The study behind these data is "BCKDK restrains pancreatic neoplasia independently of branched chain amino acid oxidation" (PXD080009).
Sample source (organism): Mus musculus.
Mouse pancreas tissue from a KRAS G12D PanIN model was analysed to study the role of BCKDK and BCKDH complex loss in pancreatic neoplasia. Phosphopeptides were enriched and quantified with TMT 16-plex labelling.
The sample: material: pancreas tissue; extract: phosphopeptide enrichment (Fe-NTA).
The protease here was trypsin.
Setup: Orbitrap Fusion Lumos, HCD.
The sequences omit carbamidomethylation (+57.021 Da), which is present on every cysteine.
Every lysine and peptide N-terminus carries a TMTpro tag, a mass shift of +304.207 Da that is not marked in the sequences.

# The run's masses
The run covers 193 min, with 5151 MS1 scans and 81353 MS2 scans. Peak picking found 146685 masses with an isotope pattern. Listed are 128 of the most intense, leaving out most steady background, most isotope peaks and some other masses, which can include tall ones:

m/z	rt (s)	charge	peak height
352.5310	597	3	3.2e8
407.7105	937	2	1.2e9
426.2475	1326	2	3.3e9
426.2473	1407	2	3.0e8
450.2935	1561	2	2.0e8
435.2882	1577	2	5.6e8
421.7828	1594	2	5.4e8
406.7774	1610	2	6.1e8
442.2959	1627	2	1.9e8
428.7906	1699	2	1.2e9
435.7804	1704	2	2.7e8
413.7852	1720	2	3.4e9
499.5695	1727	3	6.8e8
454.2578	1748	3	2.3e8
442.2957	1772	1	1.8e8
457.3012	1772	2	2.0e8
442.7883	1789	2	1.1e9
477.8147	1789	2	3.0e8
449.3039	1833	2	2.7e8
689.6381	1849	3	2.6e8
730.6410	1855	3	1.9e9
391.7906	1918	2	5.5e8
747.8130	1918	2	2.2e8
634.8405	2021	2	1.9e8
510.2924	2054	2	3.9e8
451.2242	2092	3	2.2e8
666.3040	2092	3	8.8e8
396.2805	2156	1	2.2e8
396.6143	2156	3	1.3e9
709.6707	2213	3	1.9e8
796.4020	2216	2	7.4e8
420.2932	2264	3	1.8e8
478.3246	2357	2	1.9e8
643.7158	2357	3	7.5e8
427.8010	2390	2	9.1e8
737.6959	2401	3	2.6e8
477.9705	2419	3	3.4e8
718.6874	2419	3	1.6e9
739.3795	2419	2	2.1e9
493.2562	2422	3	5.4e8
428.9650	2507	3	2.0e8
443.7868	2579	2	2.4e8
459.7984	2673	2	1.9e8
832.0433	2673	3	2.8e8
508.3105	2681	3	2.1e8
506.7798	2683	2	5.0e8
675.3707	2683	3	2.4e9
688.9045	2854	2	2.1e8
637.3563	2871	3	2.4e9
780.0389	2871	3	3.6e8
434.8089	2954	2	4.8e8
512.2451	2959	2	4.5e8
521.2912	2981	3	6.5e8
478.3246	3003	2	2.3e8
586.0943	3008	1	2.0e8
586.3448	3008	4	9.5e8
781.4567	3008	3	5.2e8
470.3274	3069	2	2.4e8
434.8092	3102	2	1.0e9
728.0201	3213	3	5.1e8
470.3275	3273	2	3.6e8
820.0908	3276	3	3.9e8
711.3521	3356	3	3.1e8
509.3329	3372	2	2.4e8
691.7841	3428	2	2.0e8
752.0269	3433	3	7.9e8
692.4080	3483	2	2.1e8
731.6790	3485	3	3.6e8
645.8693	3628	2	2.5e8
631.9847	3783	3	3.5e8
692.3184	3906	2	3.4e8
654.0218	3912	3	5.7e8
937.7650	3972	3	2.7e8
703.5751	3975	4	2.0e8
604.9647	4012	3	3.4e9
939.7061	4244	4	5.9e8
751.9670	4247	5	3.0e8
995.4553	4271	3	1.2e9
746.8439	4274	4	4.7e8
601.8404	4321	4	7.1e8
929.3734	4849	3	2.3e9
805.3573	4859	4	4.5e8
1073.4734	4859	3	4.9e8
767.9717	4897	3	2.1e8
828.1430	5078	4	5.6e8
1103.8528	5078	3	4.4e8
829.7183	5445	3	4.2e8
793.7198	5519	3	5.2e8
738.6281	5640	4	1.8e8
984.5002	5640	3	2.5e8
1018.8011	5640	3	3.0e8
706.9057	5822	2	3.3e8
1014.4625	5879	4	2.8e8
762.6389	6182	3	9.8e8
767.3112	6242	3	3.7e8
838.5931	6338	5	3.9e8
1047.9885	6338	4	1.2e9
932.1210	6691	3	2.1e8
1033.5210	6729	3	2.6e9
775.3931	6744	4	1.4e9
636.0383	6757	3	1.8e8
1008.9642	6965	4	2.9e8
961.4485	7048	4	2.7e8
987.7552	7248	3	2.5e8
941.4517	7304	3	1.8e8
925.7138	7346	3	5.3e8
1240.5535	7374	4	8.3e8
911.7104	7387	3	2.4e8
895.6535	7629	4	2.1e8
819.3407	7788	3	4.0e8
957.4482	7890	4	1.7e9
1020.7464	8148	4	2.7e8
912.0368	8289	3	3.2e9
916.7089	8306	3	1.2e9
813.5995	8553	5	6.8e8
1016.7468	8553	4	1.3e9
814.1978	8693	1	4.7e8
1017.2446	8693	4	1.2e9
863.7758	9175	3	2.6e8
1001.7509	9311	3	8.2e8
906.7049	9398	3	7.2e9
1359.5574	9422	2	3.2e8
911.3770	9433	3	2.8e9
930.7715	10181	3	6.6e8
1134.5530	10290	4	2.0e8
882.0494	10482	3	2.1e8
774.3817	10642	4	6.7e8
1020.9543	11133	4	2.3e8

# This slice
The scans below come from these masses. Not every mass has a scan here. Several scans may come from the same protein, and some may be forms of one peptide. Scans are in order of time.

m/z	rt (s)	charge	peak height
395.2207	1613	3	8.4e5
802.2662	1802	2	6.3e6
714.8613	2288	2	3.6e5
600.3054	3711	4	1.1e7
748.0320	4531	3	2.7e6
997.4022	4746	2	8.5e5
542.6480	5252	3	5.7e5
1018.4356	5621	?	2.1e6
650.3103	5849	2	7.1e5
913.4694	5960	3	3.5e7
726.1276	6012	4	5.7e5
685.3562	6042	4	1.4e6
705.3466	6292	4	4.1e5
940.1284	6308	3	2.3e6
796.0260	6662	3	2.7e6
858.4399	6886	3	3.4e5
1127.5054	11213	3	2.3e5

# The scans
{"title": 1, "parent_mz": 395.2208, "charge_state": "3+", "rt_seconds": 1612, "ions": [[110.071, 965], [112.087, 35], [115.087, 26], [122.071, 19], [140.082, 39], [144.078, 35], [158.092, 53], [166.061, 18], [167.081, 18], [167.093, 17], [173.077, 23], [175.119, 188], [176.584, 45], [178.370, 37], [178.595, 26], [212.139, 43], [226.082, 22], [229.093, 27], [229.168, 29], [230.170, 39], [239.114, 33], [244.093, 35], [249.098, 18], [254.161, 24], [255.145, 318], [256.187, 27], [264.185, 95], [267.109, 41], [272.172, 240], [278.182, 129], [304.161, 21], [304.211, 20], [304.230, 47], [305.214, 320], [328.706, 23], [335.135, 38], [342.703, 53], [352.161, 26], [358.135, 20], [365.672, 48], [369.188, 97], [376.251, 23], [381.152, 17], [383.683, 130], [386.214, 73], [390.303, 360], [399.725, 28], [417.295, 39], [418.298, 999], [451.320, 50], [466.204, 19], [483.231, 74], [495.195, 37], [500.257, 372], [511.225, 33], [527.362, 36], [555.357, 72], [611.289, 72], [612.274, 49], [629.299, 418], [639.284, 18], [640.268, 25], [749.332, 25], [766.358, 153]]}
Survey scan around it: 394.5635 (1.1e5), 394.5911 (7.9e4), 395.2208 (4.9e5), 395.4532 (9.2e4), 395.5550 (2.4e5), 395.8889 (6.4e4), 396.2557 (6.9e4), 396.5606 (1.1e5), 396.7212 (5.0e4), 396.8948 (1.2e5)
Interpreted peaks: 175.119 y1 +R | 272.172 y2 +P | 386.214 y3 +N | 500.257 y4 +N | 629.299 y5 +E | 766.358 y6 +H | 383.683 y6^2+ | 418.298 b1 +L | 555.357 b2 +H | 278.182 b2^2+ | 342.703 b3^2+ +E | 399.725 b4^2+ +N | 158.092 y1-17 | 254.161 y2-18 | 255.145 y2-17 | 369.188 y3-17 | 483.231 y4-17 | 611.289 y5-18 | 612.274 y5-17 | 749.332 y6-17 | 390.303 a1 | 527.362 a2 | 226.082 internal EN-18 | 229.093 internal NN | 239.114 internal HE-28 | 244.093 internal EN | 249.098 internal HE-18 | 267.109 internal HE | 358.135 internal ENN | 381.152 internal HEN | 495.195 internal HENN | 110.071 H immonium | 112.087 R-17 immonium | 305.214 whole tag
Proposed peptides:
* LHENNPR (0.99)
Protein: Protein S100-A9 (S100a9, P31725)

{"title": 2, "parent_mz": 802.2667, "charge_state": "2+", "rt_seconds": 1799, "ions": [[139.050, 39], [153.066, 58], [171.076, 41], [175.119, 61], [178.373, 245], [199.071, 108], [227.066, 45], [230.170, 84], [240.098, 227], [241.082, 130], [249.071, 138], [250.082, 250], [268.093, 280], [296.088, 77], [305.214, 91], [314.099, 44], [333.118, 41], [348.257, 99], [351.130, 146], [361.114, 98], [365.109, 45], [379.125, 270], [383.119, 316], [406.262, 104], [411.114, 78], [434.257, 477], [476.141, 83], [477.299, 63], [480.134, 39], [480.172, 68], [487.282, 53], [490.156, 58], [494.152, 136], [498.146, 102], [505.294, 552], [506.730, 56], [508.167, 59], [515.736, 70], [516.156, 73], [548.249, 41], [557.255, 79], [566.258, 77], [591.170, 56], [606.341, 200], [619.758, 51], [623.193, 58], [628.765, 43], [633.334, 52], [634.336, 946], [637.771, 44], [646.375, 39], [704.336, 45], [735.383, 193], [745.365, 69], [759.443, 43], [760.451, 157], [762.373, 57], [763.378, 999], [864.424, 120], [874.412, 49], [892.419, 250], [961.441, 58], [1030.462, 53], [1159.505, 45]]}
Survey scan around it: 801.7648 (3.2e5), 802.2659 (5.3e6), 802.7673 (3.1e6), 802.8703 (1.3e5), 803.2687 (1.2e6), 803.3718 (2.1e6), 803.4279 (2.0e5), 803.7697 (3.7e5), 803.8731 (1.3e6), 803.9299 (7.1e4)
Interpreted peaks: 249.071 y2 +DD | 434.257 b1 +E | 505.294 b2 +A | 634.336 b3 +E | 763.378 b4 +E | 892.419 b5 +E | 487.282 b2-18 | 745.365 b4-18 | 874.412 b5-18 | 961.441 b6-98 | 406.262 a1 | 477.299 a2 | 606.341 a3 | 735.383 a4 | 864.424 a5 | 305.214 whole tag
Proposed peptides:
* EAEEES[+79.9663]S[+79.9663]EDD (0.99)
Protein: Translation initiation factor eIF2B subunit epsilon (Eif2b5, Q8CHW4)

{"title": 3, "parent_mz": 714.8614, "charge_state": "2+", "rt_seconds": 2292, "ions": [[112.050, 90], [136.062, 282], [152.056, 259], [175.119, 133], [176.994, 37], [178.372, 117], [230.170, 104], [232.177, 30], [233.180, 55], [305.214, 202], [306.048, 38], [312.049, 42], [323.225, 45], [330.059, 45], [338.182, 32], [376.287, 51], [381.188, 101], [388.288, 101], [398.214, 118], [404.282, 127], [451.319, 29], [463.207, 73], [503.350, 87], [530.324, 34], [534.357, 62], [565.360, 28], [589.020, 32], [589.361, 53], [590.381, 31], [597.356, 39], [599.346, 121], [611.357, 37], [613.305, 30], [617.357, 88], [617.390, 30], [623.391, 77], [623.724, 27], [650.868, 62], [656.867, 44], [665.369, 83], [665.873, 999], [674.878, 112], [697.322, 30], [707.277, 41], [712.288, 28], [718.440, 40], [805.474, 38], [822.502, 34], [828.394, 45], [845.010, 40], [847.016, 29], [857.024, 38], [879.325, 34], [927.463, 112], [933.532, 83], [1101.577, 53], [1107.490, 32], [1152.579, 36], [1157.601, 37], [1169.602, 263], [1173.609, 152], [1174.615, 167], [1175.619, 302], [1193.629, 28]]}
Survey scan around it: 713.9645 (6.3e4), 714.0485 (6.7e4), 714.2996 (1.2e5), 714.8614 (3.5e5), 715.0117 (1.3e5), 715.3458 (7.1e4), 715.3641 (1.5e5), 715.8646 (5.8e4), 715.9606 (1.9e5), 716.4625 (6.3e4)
Interpreted peaks: 175.119 y1 +R | 404.282 b1 +V | 503.350 b2 +V | 590.381 b3 +S | 718.440 b4 +Q | 805.474 b5 +S | 933.532 b6 +Q | 398.214 y4-98 | 613.305 y6-98 | 828.394 y8-98 | 927.463 y9-98 | 376.287 a1 | 665.873 parent-98^2+ | 305.214 whole tag
Proposed peptides:
* VVSQSQPGS[+79.9663]R (0.99)
Protein: CLIP-associating protein 1 (Clasp1, B2RY22)

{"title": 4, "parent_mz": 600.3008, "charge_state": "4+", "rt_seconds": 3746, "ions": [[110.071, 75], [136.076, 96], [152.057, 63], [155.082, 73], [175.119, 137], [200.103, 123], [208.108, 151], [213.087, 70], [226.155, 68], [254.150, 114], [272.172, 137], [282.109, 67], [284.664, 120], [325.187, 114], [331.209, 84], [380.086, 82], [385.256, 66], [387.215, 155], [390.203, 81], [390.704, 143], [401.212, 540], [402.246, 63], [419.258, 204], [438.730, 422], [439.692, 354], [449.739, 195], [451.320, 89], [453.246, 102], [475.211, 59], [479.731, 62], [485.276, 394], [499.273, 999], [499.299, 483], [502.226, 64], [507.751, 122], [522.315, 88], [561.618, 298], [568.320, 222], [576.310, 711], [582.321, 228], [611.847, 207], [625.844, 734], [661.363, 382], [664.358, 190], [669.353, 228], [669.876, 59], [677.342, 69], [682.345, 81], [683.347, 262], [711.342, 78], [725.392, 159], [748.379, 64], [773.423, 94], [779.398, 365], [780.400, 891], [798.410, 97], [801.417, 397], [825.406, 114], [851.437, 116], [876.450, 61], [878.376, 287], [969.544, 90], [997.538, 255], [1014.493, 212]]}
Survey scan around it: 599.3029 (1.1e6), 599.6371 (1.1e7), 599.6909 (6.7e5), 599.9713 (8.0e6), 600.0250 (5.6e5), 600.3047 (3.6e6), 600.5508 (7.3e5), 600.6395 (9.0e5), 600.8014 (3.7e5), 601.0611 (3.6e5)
Interpreted peaks: 175.119 y1 +R | 331.209 y3 +GV | 402.246 y4 +A | 499.299 y5 +P | 878.376 y8 +PDS[+79.9663] | 439.692 y8^2+ | 475.211 y9^2+ +A | 664.358 b5 | 801.417 b6 +H | 401.212 b6^2+ | 449.739 b7^2+ +P | 997.538 b8 +V | 499.273 b8^2+ | 576.310 b10^2+ +PG | 625.844 b11^2+ +V | 661.363 b12^2+ +A | 725.392 b13^2+ +Q | 568.320 y6-98 | 284.664 y6-98^2+ | 683.347 y7-98 | 780.400 y8-98 | 390.704 y8-98^2+ | 851.437 y9-98 | 773.423 a6 | 969.544 a8 | 155.082 internal PG | 200.103 internal AQ | 213.087 internal PD | 254.150 internal VPG | 325.187 internal PGVA | 380.086 internal PDS[+79.9663] | 453.246 internal PGVAQ | 110.071 H immonium
Proposed peptides:
* GSGTGHPVPGVAQAPDS[+79.9663]PAGVR (0.98)
Protein: Beta-1-syntrophin (Sntb1, Q99L88)

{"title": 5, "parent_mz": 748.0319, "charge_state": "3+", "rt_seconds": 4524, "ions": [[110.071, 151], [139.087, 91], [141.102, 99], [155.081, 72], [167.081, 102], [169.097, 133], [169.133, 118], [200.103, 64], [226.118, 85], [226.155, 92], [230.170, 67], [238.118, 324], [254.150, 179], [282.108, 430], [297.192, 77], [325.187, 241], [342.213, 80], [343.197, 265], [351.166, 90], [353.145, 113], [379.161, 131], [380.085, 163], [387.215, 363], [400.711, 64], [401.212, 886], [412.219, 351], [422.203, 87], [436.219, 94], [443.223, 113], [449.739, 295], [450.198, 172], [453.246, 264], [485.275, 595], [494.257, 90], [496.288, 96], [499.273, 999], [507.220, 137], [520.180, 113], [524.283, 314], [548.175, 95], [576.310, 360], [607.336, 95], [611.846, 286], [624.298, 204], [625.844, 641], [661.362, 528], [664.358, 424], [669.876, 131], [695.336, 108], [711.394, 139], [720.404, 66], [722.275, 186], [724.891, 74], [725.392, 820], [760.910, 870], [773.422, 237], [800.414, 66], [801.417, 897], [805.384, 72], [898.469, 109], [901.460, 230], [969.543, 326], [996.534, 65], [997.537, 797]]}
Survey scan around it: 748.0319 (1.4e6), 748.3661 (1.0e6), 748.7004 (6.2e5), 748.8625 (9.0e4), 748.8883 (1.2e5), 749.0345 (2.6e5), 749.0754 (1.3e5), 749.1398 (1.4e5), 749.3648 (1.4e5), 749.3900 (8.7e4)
Compared with scan 4, this peptide measures about 156.10 Da lighter. Shared peaks include that scan's b6^2+, b7^2+, b8, b8^2+, b10^2+, b11^2+, b12^2+ and b13^2+. Shifted by that mass: scan 4's y5 to 343.197 (y4 here), y8 to 722.275 (y7 here).
Interpreted peaks: 343.197 y4 | 722.275 y7 +PDS[+79.9663] | 607.336 b4 | 664.358 b5 +G | 801.417 b6 +H | 401.212 b6^2+ | 898.469 b7 +P | 449.739 b7^2+ | 997.537 b8 +V | 499.273 b8^2+ | 576.310 b10^2+ +PG | 625.844 b11^2+ +V | 661.362 b12^2+ +A | 725.392 b13^2+ +Q | 760.910 b14^2+ +A | 325.187 y4-18 | 412.219 y5-98 | 624.298 y7-98 | 695.336 y8-98 | 901.460 b17-98^2+ | 773.422 a6 | 969.543 a8 | 141.102 internal AP-28 | 155.081 internal PG | 169.097 internal AP | 200.103 internal AQ | 226.118 internal PAG | 254.150 internal VPG | 380.085 internal PDS[+79.9663] | 453.246 internal PGVAQ | 524.283 internal PGVAQA | 548.175 internal PDS[+79.9663]PA | 110.071 H immonium
Proposed peptides:
* GSGTGHPVPGVAQAPDS[+79.9663]PAGV (0.99)
Protein: Beta-1-syntrophin (Sntb1, Q99L88)

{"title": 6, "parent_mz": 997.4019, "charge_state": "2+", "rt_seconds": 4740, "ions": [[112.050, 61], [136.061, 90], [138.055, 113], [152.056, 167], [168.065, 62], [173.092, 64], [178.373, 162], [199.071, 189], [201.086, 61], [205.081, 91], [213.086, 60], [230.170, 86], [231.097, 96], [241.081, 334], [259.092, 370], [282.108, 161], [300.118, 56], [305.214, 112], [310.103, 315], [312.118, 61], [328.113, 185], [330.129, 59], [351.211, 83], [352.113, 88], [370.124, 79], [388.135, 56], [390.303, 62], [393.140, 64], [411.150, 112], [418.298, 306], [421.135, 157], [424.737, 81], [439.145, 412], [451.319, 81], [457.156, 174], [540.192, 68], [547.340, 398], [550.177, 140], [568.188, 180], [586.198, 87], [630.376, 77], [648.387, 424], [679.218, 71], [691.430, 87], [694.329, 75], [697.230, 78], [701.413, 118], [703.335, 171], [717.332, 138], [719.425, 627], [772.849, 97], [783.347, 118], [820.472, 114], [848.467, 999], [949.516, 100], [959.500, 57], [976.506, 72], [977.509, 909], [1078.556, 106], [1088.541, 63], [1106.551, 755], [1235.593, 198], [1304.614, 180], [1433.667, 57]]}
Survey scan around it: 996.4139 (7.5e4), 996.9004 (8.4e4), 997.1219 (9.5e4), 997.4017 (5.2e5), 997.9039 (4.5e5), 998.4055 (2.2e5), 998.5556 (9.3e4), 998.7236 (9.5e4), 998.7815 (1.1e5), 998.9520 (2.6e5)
Interpreted peaks: 205.081 y2 +AD | 418.298 b1 +L | 547.340 b2 +E | 648.387 b3 +T | 719.425 b4 +A | 848.467 b5 +E | 977.509 b6 +E | 1106.551 b7 +E | 1235.593 b8 +E | 630.376 b3-18 | 701.413 b4-18 | 959.500 b6-18 | 1088.541 b7-18 | 1304.614 b9-98 | 1433.667 b10-98 | 390.303 a1 | 691.430 a4 | 820.472 a5 | 949.516 a6 | 1078.556 a7 | 173.092 internal TA | 201.086 internal AE | 213.086 internal ET-18 | 231.097 internal ET | 241.081 internal EE-18 | 259.092 internal EE | 312.118 internal AEE-18 | 330.129 internal AEE | 370.124 internal EEE-18 | 388.135 internal EEE | 305.214 whole tag
Proposed peptides:
* LETAEEEES[+79.9663]EEEAD (0.99)
Protein: Eukaryotic translation initiation factor 4 gamma 2 (Eif4g2, Q62448)

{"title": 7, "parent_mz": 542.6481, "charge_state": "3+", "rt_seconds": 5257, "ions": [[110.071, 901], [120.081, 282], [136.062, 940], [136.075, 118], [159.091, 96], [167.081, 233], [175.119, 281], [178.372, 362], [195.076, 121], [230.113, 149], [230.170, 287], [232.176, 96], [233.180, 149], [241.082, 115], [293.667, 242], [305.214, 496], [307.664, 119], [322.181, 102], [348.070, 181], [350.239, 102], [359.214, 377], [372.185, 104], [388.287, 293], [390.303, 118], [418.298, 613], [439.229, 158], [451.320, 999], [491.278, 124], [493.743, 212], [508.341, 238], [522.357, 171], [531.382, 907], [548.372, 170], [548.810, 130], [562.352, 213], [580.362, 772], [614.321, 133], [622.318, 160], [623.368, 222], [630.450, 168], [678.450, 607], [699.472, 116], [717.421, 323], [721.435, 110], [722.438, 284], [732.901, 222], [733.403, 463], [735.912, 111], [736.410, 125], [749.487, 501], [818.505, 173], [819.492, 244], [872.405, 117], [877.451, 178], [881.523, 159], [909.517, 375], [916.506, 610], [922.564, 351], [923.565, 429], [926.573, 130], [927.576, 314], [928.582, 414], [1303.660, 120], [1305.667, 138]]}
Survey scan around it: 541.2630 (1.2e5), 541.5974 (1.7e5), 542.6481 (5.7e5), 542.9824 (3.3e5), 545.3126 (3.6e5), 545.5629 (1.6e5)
Interpreted peaks: 451.320 y1 +K | 580.362 y2 +E | 717.421 y3 +H | 359.214 y3^2+ | 877.451 y4 +C | 439.229 y4^2+ | 418.298 b1 +L | 531.382 b2 +I | 678.450 b3 +F | 749.487 b4 +A | 909.517 b5 +C | 562.352 y2-18 | 390.303 a1 | 881.523 a5 | 110.071 H immonium | 120.081 F immonium | 305.214 whole tag
Proposed peptides:
* LIFACHEK (0.99)
Protein: Protein S100-A9 (S100a9, P31725)

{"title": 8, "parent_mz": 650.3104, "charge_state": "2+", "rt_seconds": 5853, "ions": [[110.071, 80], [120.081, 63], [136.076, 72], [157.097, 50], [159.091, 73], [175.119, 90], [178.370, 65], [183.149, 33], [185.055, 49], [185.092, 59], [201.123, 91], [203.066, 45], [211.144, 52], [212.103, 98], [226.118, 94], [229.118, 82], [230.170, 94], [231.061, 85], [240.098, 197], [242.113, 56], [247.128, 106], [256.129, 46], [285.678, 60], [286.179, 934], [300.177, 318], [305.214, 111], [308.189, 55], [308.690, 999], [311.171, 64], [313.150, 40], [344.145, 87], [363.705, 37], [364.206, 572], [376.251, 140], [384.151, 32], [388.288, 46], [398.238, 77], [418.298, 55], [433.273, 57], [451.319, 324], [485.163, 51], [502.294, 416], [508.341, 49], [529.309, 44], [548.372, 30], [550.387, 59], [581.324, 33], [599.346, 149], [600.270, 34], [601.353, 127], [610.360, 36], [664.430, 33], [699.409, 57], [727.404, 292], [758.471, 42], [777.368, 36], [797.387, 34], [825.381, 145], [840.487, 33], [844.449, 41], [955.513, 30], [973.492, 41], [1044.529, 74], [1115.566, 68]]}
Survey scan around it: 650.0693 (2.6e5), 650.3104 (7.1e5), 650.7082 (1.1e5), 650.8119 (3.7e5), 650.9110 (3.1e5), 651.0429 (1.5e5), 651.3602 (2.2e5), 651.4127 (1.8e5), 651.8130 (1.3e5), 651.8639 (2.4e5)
Interpreted peaks: 247.128 y2 +DI | 376.251 b1 +A | 433.273 b2 +G | 600.270 b3 +S[+79.9663] | 825.381 b5 +PQ | 229.118 y2-18 | 344.145 y3-18 | 502.294 b3-98 | 599.346 b4-98 | 727.404 b5-98 | 840.487 b6-98 | 955.513 b7-98 | 797.387 a5 | 305.214 whole tag
Proposed peptides:
* AGS[+79.9663]PQLDDI (0.99)
Protein: Translation initiation factor eIF2B subunit epsilon (Eif2b5, Q8CHW4)

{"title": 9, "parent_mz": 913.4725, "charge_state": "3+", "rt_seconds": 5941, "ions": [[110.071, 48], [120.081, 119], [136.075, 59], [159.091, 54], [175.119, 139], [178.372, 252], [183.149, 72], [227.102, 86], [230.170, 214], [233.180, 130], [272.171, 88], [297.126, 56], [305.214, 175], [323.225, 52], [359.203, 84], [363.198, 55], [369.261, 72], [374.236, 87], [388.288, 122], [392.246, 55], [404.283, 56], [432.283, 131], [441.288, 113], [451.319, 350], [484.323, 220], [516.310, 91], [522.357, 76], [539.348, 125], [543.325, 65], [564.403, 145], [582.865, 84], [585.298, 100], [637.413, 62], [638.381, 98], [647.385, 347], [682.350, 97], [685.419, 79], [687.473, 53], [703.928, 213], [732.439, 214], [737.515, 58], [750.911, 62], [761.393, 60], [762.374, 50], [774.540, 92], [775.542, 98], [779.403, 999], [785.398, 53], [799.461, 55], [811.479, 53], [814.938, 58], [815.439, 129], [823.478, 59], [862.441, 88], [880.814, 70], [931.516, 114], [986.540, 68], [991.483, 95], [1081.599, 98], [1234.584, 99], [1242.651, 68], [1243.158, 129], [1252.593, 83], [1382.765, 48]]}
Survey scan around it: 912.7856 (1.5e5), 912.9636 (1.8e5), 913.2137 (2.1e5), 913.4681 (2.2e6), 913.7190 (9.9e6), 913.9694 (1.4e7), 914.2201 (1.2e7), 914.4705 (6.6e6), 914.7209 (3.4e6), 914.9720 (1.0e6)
Interpreted peaks: 175.119 y1 +R | 272.171 y2 +P | 359.203 y3 +S | 585.298 y5 +PE | 682.350 y6 +P | 779.403 y7 +P | 737.515 b1 +K | 369.261 b1^2+ | 441.288 b3^2+ +GS | 539.348 b5^2+ +PV | 582.865 b6^2+ +S | 647.385 b7^2+ +E | 703.928 b8^2+ +I | 732.439 b9^2+ +G | 761.393 y7-18 | 762.374 y7-17 | 862.441 y8-98 | 991.483 y9-98 | 1234.584 y11-98 | 432.283 b3-18^2+ | 638.381 b7-18^2+ | 931.516 b12-98^2+ | 880.814 parent-98^3+ | 227.102 internal PE | 159.091 W immonium | 305.214 whole tag
Proposed peptides:
* KGSPVSEIGWET[+79.9663]PPPESPR (0.99)
Protein: Beta-1-syntrophin (Sntb1, Q99L88)

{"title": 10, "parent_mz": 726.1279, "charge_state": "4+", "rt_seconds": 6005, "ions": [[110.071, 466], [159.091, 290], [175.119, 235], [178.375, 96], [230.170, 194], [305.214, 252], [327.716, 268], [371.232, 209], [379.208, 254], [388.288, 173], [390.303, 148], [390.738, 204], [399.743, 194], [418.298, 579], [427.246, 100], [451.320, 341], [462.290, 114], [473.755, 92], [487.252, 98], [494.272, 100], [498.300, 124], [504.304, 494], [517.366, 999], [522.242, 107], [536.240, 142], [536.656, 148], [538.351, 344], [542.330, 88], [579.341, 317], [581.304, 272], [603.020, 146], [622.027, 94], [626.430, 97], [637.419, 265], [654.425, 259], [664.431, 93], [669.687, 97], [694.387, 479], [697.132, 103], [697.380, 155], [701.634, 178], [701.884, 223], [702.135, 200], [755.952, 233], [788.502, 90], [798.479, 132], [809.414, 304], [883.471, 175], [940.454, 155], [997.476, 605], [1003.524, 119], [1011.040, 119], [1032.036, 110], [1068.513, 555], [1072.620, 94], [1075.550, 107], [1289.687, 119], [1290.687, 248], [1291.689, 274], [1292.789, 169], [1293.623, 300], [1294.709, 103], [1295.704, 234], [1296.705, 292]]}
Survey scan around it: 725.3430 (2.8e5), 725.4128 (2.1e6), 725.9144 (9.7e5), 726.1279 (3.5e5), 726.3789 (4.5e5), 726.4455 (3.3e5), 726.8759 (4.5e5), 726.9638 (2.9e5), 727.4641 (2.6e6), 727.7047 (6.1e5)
Interpreted peaks: 175.119 y1 +R | 494.272 y4 +FAT | 581.304 y5 +S | 694.387 y6 +L | 809.414 y7 +D | 940.454 y8 +M | 997.476 y9 +G | 1068.513 y10 +A | 1293.623 y12 +PQ | 418.298 b1 +L | 517.366 b2 +V | 654.425 b3 +H | 327.716 b3^2+ | 371.232 b4^2+ +S | 798.479 b5 +G | 399.743 b5^2+ | 462.290 b8^3+ +PGK | 1003.524 y17-98^2+ | 1032.036 y18-98^2+ | 1075.550 y19-98^2+ | 390.738 b5-18^2+ | 755.952 b10-98^2+ | 390.303 a1 | 626.430 a3 | 701.634 parent-98^4+ | 110.071 H immonium | 305.214 whole tag | 701.884 parent-98^4+ isotope | 702.135 parent-98^4+ 2nd isotope
Proposed peptides:
* LVHSGPGKGS[+79.9663]PQAGMDLSFATR (0.99)
Protein: Beta-1-syntrophin (Sntb1, Q99L88)

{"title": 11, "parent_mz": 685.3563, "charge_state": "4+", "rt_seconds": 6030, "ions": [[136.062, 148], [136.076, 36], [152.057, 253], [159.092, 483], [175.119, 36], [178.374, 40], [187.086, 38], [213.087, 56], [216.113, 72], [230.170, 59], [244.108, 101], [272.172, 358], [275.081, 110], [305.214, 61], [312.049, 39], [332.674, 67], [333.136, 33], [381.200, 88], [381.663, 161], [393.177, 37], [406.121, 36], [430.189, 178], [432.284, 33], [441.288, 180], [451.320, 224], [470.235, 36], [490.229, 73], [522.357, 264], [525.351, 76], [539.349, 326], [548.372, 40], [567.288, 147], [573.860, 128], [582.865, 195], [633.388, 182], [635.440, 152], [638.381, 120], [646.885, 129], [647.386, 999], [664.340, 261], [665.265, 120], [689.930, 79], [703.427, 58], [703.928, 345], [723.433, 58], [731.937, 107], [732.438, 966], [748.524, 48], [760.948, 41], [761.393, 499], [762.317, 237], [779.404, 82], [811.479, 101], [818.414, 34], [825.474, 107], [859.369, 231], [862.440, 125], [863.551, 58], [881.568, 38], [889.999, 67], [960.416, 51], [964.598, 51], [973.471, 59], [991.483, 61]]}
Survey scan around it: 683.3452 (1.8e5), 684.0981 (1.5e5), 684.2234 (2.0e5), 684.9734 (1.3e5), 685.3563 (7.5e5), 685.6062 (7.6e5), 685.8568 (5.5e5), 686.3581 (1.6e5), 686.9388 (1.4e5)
The same neutral mass as scan 9, in a different charge state. A modification may sit on another residue here, which would move the fragments between the two sites. Recurring here: scan 9's b3^2+, b5^2+, b6^2+, b7^2+, b8^2+, b9^2+, y1 and y2.
Interpreted peaks: 175.119 y1 +R | 272.172 y2 +P | 665.265 y5 +PES[+79.9663] | 333.136 y5^2+ | 762.317 y6 +P | 381.663 y6^2+ | 859.369 y7 +P | 430.189 y7^2+ | 960.416 y8 +T | 881.568 b3 +KGS | 441.288 b3^2+ | 539.349 b5^2+ +PV | 582.865 b6^2+ +S | 647.386 b7^2+ +E | 703.928 b8^2+ +I | 732.438 b9^2+ +G | 825.474 b10^2+ +W | 889.999 b11^2+ +E | 470.235 y4-98 | 567.288 y5-98 | 664.340 y6-98 | 332.674 y6-98^2+ | 761.393 y7-98 | 381.200 y7-98^2+ | 862.440 y8-98 | 991.483 y9-98 | 863.551 b3-18 | 432.284 b3-18^2+ | 573.860 b6-18^2+ | 638.381 b7-18^2+ | 723.433 b9-18^2+ | 216.113 internal GW-28 | 244.108 internal GW | 159.092 W immonium | 305.214 whole tag
Proposed peptides:
* KGSPVSEIGWETPPPES[+79.9663]PR (0.99)
Protein: Beta-1-syntrophin (Sntb1, Q99L88)

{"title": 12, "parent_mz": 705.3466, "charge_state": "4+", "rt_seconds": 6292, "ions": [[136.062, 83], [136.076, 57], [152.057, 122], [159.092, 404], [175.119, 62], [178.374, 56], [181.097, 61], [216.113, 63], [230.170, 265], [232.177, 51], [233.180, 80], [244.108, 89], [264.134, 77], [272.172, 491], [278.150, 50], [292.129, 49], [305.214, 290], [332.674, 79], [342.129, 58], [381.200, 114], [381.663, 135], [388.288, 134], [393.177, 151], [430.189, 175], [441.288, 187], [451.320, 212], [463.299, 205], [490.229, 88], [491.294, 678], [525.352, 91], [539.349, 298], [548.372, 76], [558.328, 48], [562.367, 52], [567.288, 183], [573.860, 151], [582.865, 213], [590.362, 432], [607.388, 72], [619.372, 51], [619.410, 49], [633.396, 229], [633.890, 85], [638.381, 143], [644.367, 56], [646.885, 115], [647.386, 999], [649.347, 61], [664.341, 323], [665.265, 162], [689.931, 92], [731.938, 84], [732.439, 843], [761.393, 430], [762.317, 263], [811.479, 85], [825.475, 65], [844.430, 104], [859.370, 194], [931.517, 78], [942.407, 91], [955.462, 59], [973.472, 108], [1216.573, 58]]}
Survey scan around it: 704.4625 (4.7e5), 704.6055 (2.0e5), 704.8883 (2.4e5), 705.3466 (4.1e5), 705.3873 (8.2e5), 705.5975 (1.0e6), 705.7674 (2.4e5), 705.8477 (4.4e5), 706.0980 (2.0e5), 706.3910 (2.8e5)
Against scan 11, the neutral mass is about 79.96 Da heavier. Recurring here: that scan's b10^2+, y1, y2, y5, y6, y6^2+, y7 and y7^2+.
Interpreted peaks: 175.119 y1 +R | 272.172 y2 +P | 665.265 y5 +PES[+79.9663] | 762.317 y6 +P | 381.663 y6^2+ | 859.370 y7 +P | 430.189 y7^2+ | 441.288 b3^2+ +KGS | 539.349 b5^2+ +PV | 582.865 b6^2+ +S | 647.386 b7^2+ +E | 732.439 b9^2+ +IG | 825.475 b10^2+ +W | 567.288 y5-98 | 664.341 y6-98 | 332.674 y6-98^2+ | 761.393 y7-98 | 381.200 y7-98^2+ | 942.407 y8-98 | 573.860 b6-18^2+ | 638.381 b7-18^2+ | 931.517 b12-98^2+ | 216.113 internal GW-28 | 244.108 internal GW | 159.092 W immonium | 305.214 whole tag
Proposed peptides:
* KGSPVSEIGWET[+79.9663]PPPES[+79.9663]PR (0.99)
Protein: Beta-1-syntrophin (Sntb1, Q99L88)

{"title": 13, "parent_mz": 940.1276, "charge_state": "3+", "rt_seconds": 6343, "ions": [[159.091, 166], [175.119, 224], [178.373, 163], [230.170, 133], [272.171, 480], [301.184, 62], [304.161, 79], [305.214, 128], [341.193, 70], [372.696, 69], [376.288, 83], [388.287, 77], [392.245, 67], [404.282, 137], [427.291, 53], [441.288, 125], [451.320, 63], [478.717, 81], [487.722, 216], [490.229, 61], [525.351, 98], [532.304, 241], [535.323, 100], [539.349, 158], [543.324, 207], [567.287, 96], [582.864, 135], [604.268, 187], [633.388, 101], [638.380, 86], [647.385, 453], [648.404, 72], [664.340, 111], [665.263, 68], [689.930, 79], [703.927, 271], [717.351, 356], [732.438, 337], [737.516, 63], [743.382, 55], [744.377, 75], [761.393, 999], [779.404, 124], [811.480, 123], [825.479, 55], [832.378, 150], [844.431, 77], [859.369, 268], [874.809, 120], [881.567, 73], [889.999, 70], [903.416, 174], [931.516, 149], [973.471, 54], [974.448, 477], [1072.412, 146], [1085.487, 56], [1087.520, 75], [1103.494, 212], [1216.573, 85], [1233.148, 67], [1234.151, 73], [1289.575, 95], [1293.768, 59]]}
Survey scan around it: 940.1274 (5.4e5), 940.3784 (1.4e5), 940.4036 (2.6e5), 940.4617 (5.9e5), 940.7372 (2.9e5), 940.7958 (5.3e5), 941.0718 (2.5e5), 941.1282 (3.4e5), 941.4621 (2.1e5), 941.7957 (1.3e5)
Same neutral mass as scan 12, in a different charge state. The peaks in common include that scan's b6^2+, b7^2+, b9^2+, b10^2+, y1, y2, y5 and y7.
Interpreted peaks: 175.119 y1 +R | 272.171 y2 +P | 665.263 y5 +PES[+79.9663] | 859.369 y7 +PP | 737.516 b1 +K | 881.567 b3 +GS | 441.288 b3^2+ | 539.349 b5^2+ +PV | 582.864 b6^2+ +S | 1293.768 b7 +E | 647.385 b7^2+ | 703.927 b8^2+ +I | 732.438 b9^2+ +G | 825.479 b10^2+ +W | 889.999 b11^2+ +E | 341.193 y3-98 | 567.287 y5-98 | 664.340 y6-98 | 761.393 y7-98 | 638.380 b7-18^2+ | 931.516 b12-98^2+ | 159.091 W immonium | 305.214 whole tag
Proposed peptides:
* KGSPVSEIGWET[+79.9663]PPPES[+79.9663]PR (0.99)
Protein: Beta-1-syntrophin (Sntb1, Q99L88)

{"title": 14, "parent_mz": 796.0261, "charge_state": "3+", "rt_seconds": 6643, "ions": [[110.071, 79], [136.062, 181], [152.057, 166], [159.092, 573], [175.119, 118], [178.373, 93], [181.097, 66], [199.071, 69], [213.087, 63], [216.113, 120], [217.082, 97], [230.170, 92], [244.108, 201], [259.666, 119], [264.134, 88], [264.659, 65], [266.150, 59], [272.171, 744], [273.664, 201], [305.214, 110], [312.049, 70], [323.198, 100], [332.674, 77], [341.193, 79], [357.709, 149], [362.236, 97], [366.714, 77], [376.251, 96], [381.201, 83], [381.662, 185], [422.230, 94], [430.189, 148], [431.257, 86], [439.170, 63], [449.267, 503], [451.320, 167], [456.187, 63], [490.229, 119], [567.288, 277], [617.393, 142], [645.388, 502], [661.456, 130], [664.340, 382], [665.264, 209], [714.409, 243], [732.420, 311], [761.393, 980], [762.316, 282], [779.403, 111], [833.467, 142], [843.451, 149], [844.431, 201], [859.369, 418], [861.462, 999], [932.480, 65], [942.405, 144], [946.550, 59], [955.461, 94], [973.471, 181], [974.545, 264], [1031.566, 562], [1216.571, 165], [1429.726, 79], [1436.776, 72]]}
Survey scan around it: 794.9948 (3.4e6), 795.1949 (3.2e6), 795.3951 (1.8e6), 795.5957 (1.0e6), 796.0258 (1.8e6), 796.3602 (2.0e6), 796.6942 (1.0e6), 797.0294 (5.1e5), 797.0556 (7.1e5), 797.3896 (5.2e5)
Compared with scan 11, the neutral mass is about 352.34 Da lighter. Recurring here: scan 11's y1, y2, y5, y6, y6^2+, y7 and y7^2+.
Interpreted peaks: 175.119 y1 +R | 272.171 y2 +P | 439.170 y3 +S[+79.9663] | 665.264 y5 +PE | 762.316 y6 +P | 381.662 y6^2+ | 859.369 y7 +P | 430.189 y7^2+ | 362.236 b1 +G | 449.267 b2 +S | 645.388 b4 +PV | 732.420 b5 +S | 861.462 b6 +E | 974.545 b7 +I | 1031.566 b8 +G | 341.193 y3-98 | 567.288 y5-98 | 664.340 y6-98 | 332.674 y6-98^2+ | 761.393 y7-98 | 381.201 y7-98^2+ | 942.405 y8-98 | 431.257 b2-18 | 714.409 b5-18 | 843.451 b6-18 | 1429.726 b11-98 | 617.393 a4 | 833.467 a6 | 946.550 a7 | 199.071 internal SE-18 | 216.113 internal GW-28 | 217.082 internal SE | 244.108 internal GW | 159.092 W immonium | 305.214 whole tag
Proposed peptides:
* GSPVSEIGWET[+79.9663]PPPES[+79.9663]PR (0.99)
Protein: Beta-1-syntrophin (Sntb1, Q99L88)

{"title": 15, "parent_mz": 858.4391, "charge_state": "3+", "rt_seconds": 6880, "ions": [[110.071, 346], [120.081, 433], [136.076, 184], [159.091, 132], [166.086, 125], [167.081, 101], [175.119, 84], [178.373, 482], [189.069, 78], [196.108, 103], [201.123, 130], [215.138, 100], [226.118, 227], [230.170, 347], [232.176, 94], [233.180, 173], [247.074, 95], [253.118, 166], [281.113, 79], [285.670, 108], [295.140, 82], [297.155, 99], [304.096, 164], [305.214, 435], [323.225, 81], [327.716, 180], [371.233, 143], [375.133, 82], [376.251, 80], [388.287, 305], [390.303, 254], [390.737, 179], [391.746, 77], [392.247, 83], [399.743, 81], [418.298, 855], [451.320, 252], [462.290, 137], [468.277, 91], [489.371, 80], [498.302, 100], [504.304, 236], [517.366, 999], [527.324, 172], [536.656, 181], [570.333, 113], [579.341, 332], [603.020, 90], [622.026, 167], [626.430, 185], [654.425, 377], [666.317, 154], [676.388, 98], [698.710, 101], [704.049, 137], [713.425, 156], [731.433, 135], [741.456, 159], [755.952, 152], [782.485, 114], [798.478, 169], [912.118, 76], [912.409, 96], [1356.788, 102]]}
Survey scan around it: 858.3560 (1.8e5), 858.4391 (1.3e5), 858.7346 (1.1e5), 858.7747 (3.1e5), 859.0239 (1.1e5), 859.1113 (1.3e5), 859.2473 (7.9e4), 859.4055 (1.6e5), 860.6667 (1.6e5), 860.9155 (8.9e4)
Against scan 10, the neutral mass is about 328.19 Da lighter. Shared peaks include scan 10's b1, b2, b3, b3^2+, b4^2+, b5 and b5^2+. Moved by the same mass: that scan's y4 to 166.086 (y1 here), y5 to 253.118 (y2 here).
Interpreted peaks: 166.086 y1 +F | 253.118 y2 +S | 418.298 b1 +L | 517.366 b2 +V | 654.425 b3 +H | 327.716 b3^2+ | 741.456 b4 +S | 371.233 b4^2+ | 798.478 b5 +G | 399.743 b5^2+ | 390.737 b5-18^2+ | 755.952 b10-98^2+ | 390.303 a1 | 489.371 a2 | 626.430 a3 | 189.069 internal GM | 201.123 internal LS | 226.118 internal PQ | 247.074 internal MD | 297.155 internal PQA | 304.096 internal GMD | 375.133 internal AGMD | 110.071 H immonium | 120.081 F immonium | 305.214 whole tag
Proposed peptides:
* LVHSGPGKGS[+79.9663]PQAGMDLSF (0.90)
Protein: Beta-1-syntrophin (Sntb1, Q99L88)

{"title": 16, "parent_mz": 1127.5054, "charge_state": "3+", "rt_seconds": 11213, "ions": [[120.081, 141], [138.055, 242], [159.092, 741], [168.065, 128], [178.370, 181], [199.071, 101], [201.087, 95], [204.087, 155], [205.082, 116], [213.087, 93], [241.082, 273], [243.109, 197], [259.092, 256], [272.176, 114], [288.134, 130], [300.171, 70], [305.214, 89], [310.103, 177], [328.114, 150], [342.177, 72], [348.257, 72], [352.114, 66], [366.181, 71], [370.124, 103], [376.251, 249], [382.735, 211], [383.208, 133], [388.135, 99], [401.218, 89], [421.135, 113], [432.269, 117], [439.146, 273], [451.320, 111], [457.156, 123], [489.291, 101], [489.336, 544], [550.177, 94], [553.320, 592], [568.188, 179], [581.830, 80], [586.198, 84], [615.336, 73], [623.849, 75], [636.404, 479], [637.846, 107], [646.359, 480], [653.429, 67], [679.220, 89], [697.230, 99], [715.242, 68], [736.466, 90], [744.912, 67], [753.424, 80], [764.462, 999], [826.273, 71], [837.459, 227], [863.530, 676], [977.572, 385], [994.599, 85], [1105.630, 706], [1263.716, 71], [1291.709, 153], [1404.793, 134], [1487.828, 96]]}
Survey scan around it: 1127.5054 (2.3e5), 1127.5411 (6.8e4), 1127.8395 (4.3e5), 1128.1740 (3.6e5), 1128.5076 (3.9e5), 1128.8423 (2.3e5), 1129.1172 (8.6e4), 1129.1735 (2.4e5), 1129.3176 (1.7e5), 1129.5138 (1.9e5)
Interpreted peaks: 205.082 y2 +AD | 376.251 b1 +A | 489.336 b2 +L | 636.404 b3 +F | 764.462 b4 +Q | 863.530 b5 +V | 977.572 b6 +N | 1105.630 b7 +Q | 1291.709 b8 +W | 1404.793 b9 +L | 1487.828 b10-18 | 348.257 a1 | 736.466 a4 | 1263.716 a8 | 201.087 internal AE | 241.082 internal EE-18 | 243.109 internal NQ | 259.092 internal EE | 272.176 internal WL-28 | 288.134 internal TW | 300.171 internal WL | 342.177 internal QVN | 370.124 internal EEE-18 | 383.208 internal WLT-18 | 388.135 internal EEE | 401.218 internal WLT | 120.081 F immonium | 159.092 W immonium | 305.214 whole tag
Proposed peptides:
* ALFQVNQWLTWLETAEEEES[+79.9663]EEEAD (0.60)
* ALFQVNQWLT[+79.9663]WLETAEEEESEEEAD (0.15)
* ALFQVNQWLTWLET[+79.9663]AEEEESEEEAD (0.15)
Positional isomers that this scan does not fully resolve.
Protein: Eukaryotic translation initiation factor 4 gamma 2 (Eif4g2, Q62448)

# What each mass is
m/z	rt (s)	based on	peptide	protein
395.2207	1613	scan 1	LHENNPR	S100a9
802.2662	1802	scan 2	EAEEES[+79.9663]S[+79.9663]EDD	Eif2b5
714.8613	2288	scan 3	VVSQSQPGS[+79.9663]R	Clasp1
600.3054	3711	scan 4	GSGTGHPVPGVAQAPDS[+79.9663]PAGVR	Sntb1
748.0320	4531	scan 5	GSGTGHPVPGVAQAPDS[+79.9663]PAGV	Sntb1
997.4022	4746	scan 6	LETAEEEES[+79.9663]EEEAD	Eif4g2
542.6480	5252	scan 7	LIFACHEK	S100a9
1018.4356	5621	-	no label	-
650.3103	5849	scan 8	AGS[+79.9663]PQLDDI	Eif2b5
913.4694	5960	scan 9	KGSPVSEIGWET[+79.9663]PPPESPR	Sntb1
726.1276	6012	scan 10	LVHSGPGKGS[+79.9663]PQAGMDLSFATR	Sntb1
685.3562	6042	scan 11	KGSPVSEIGWETPPPES[+79.9663]PR	Sntb1
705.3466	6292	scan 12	KGSPVSEIGWET[+79.9663]PPPES[+79.9663]PR	Sntb1
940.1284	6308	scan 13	KGSPVSEIGWET[+79.9663]PPPES[+79.9663]PR	Sntb1
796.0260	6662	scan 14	GSPVSEIGWET[+79.9663]PPPES[+79.9663]PR	Sntb1
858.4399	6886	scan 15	LVHSGPGKGS[+79.9663]PQAGMDLSF	Sntb1
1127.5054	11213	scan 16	ALFQVNQWLTWLETAEEEES[+79.9663]EEEAD (site uncertain)	Eif4g2

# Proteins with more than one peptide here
- Scans 1 and 7: 2 peptides of Protein S100-A9 (S100a9, P31725). These scans cover residues 87-101 of its 113 residues.
- Scans 2 and 8: 2 peptides of Translation initiation factor eIF2B subunit epsilon (Eif2b5, Q8CHW4). These scans cover residues 538-546 and 708-717 of its 717 residues.
- Scans 4, 5, 9, 10, 11, 12, 13, 14 and 15: 6 peptides of Beta-1-syntrophin (Sntb1, Q99L88). These scans cover residues 70-91, 202-220 and 379-400 of its 537 residues.
- Scans 6 and 16: 2 peptides of Eukaryotic translation initiation factor 4 gamma 2 (Eif4g2, Q62448). These scans cover residues 882-906 of its 906 residues.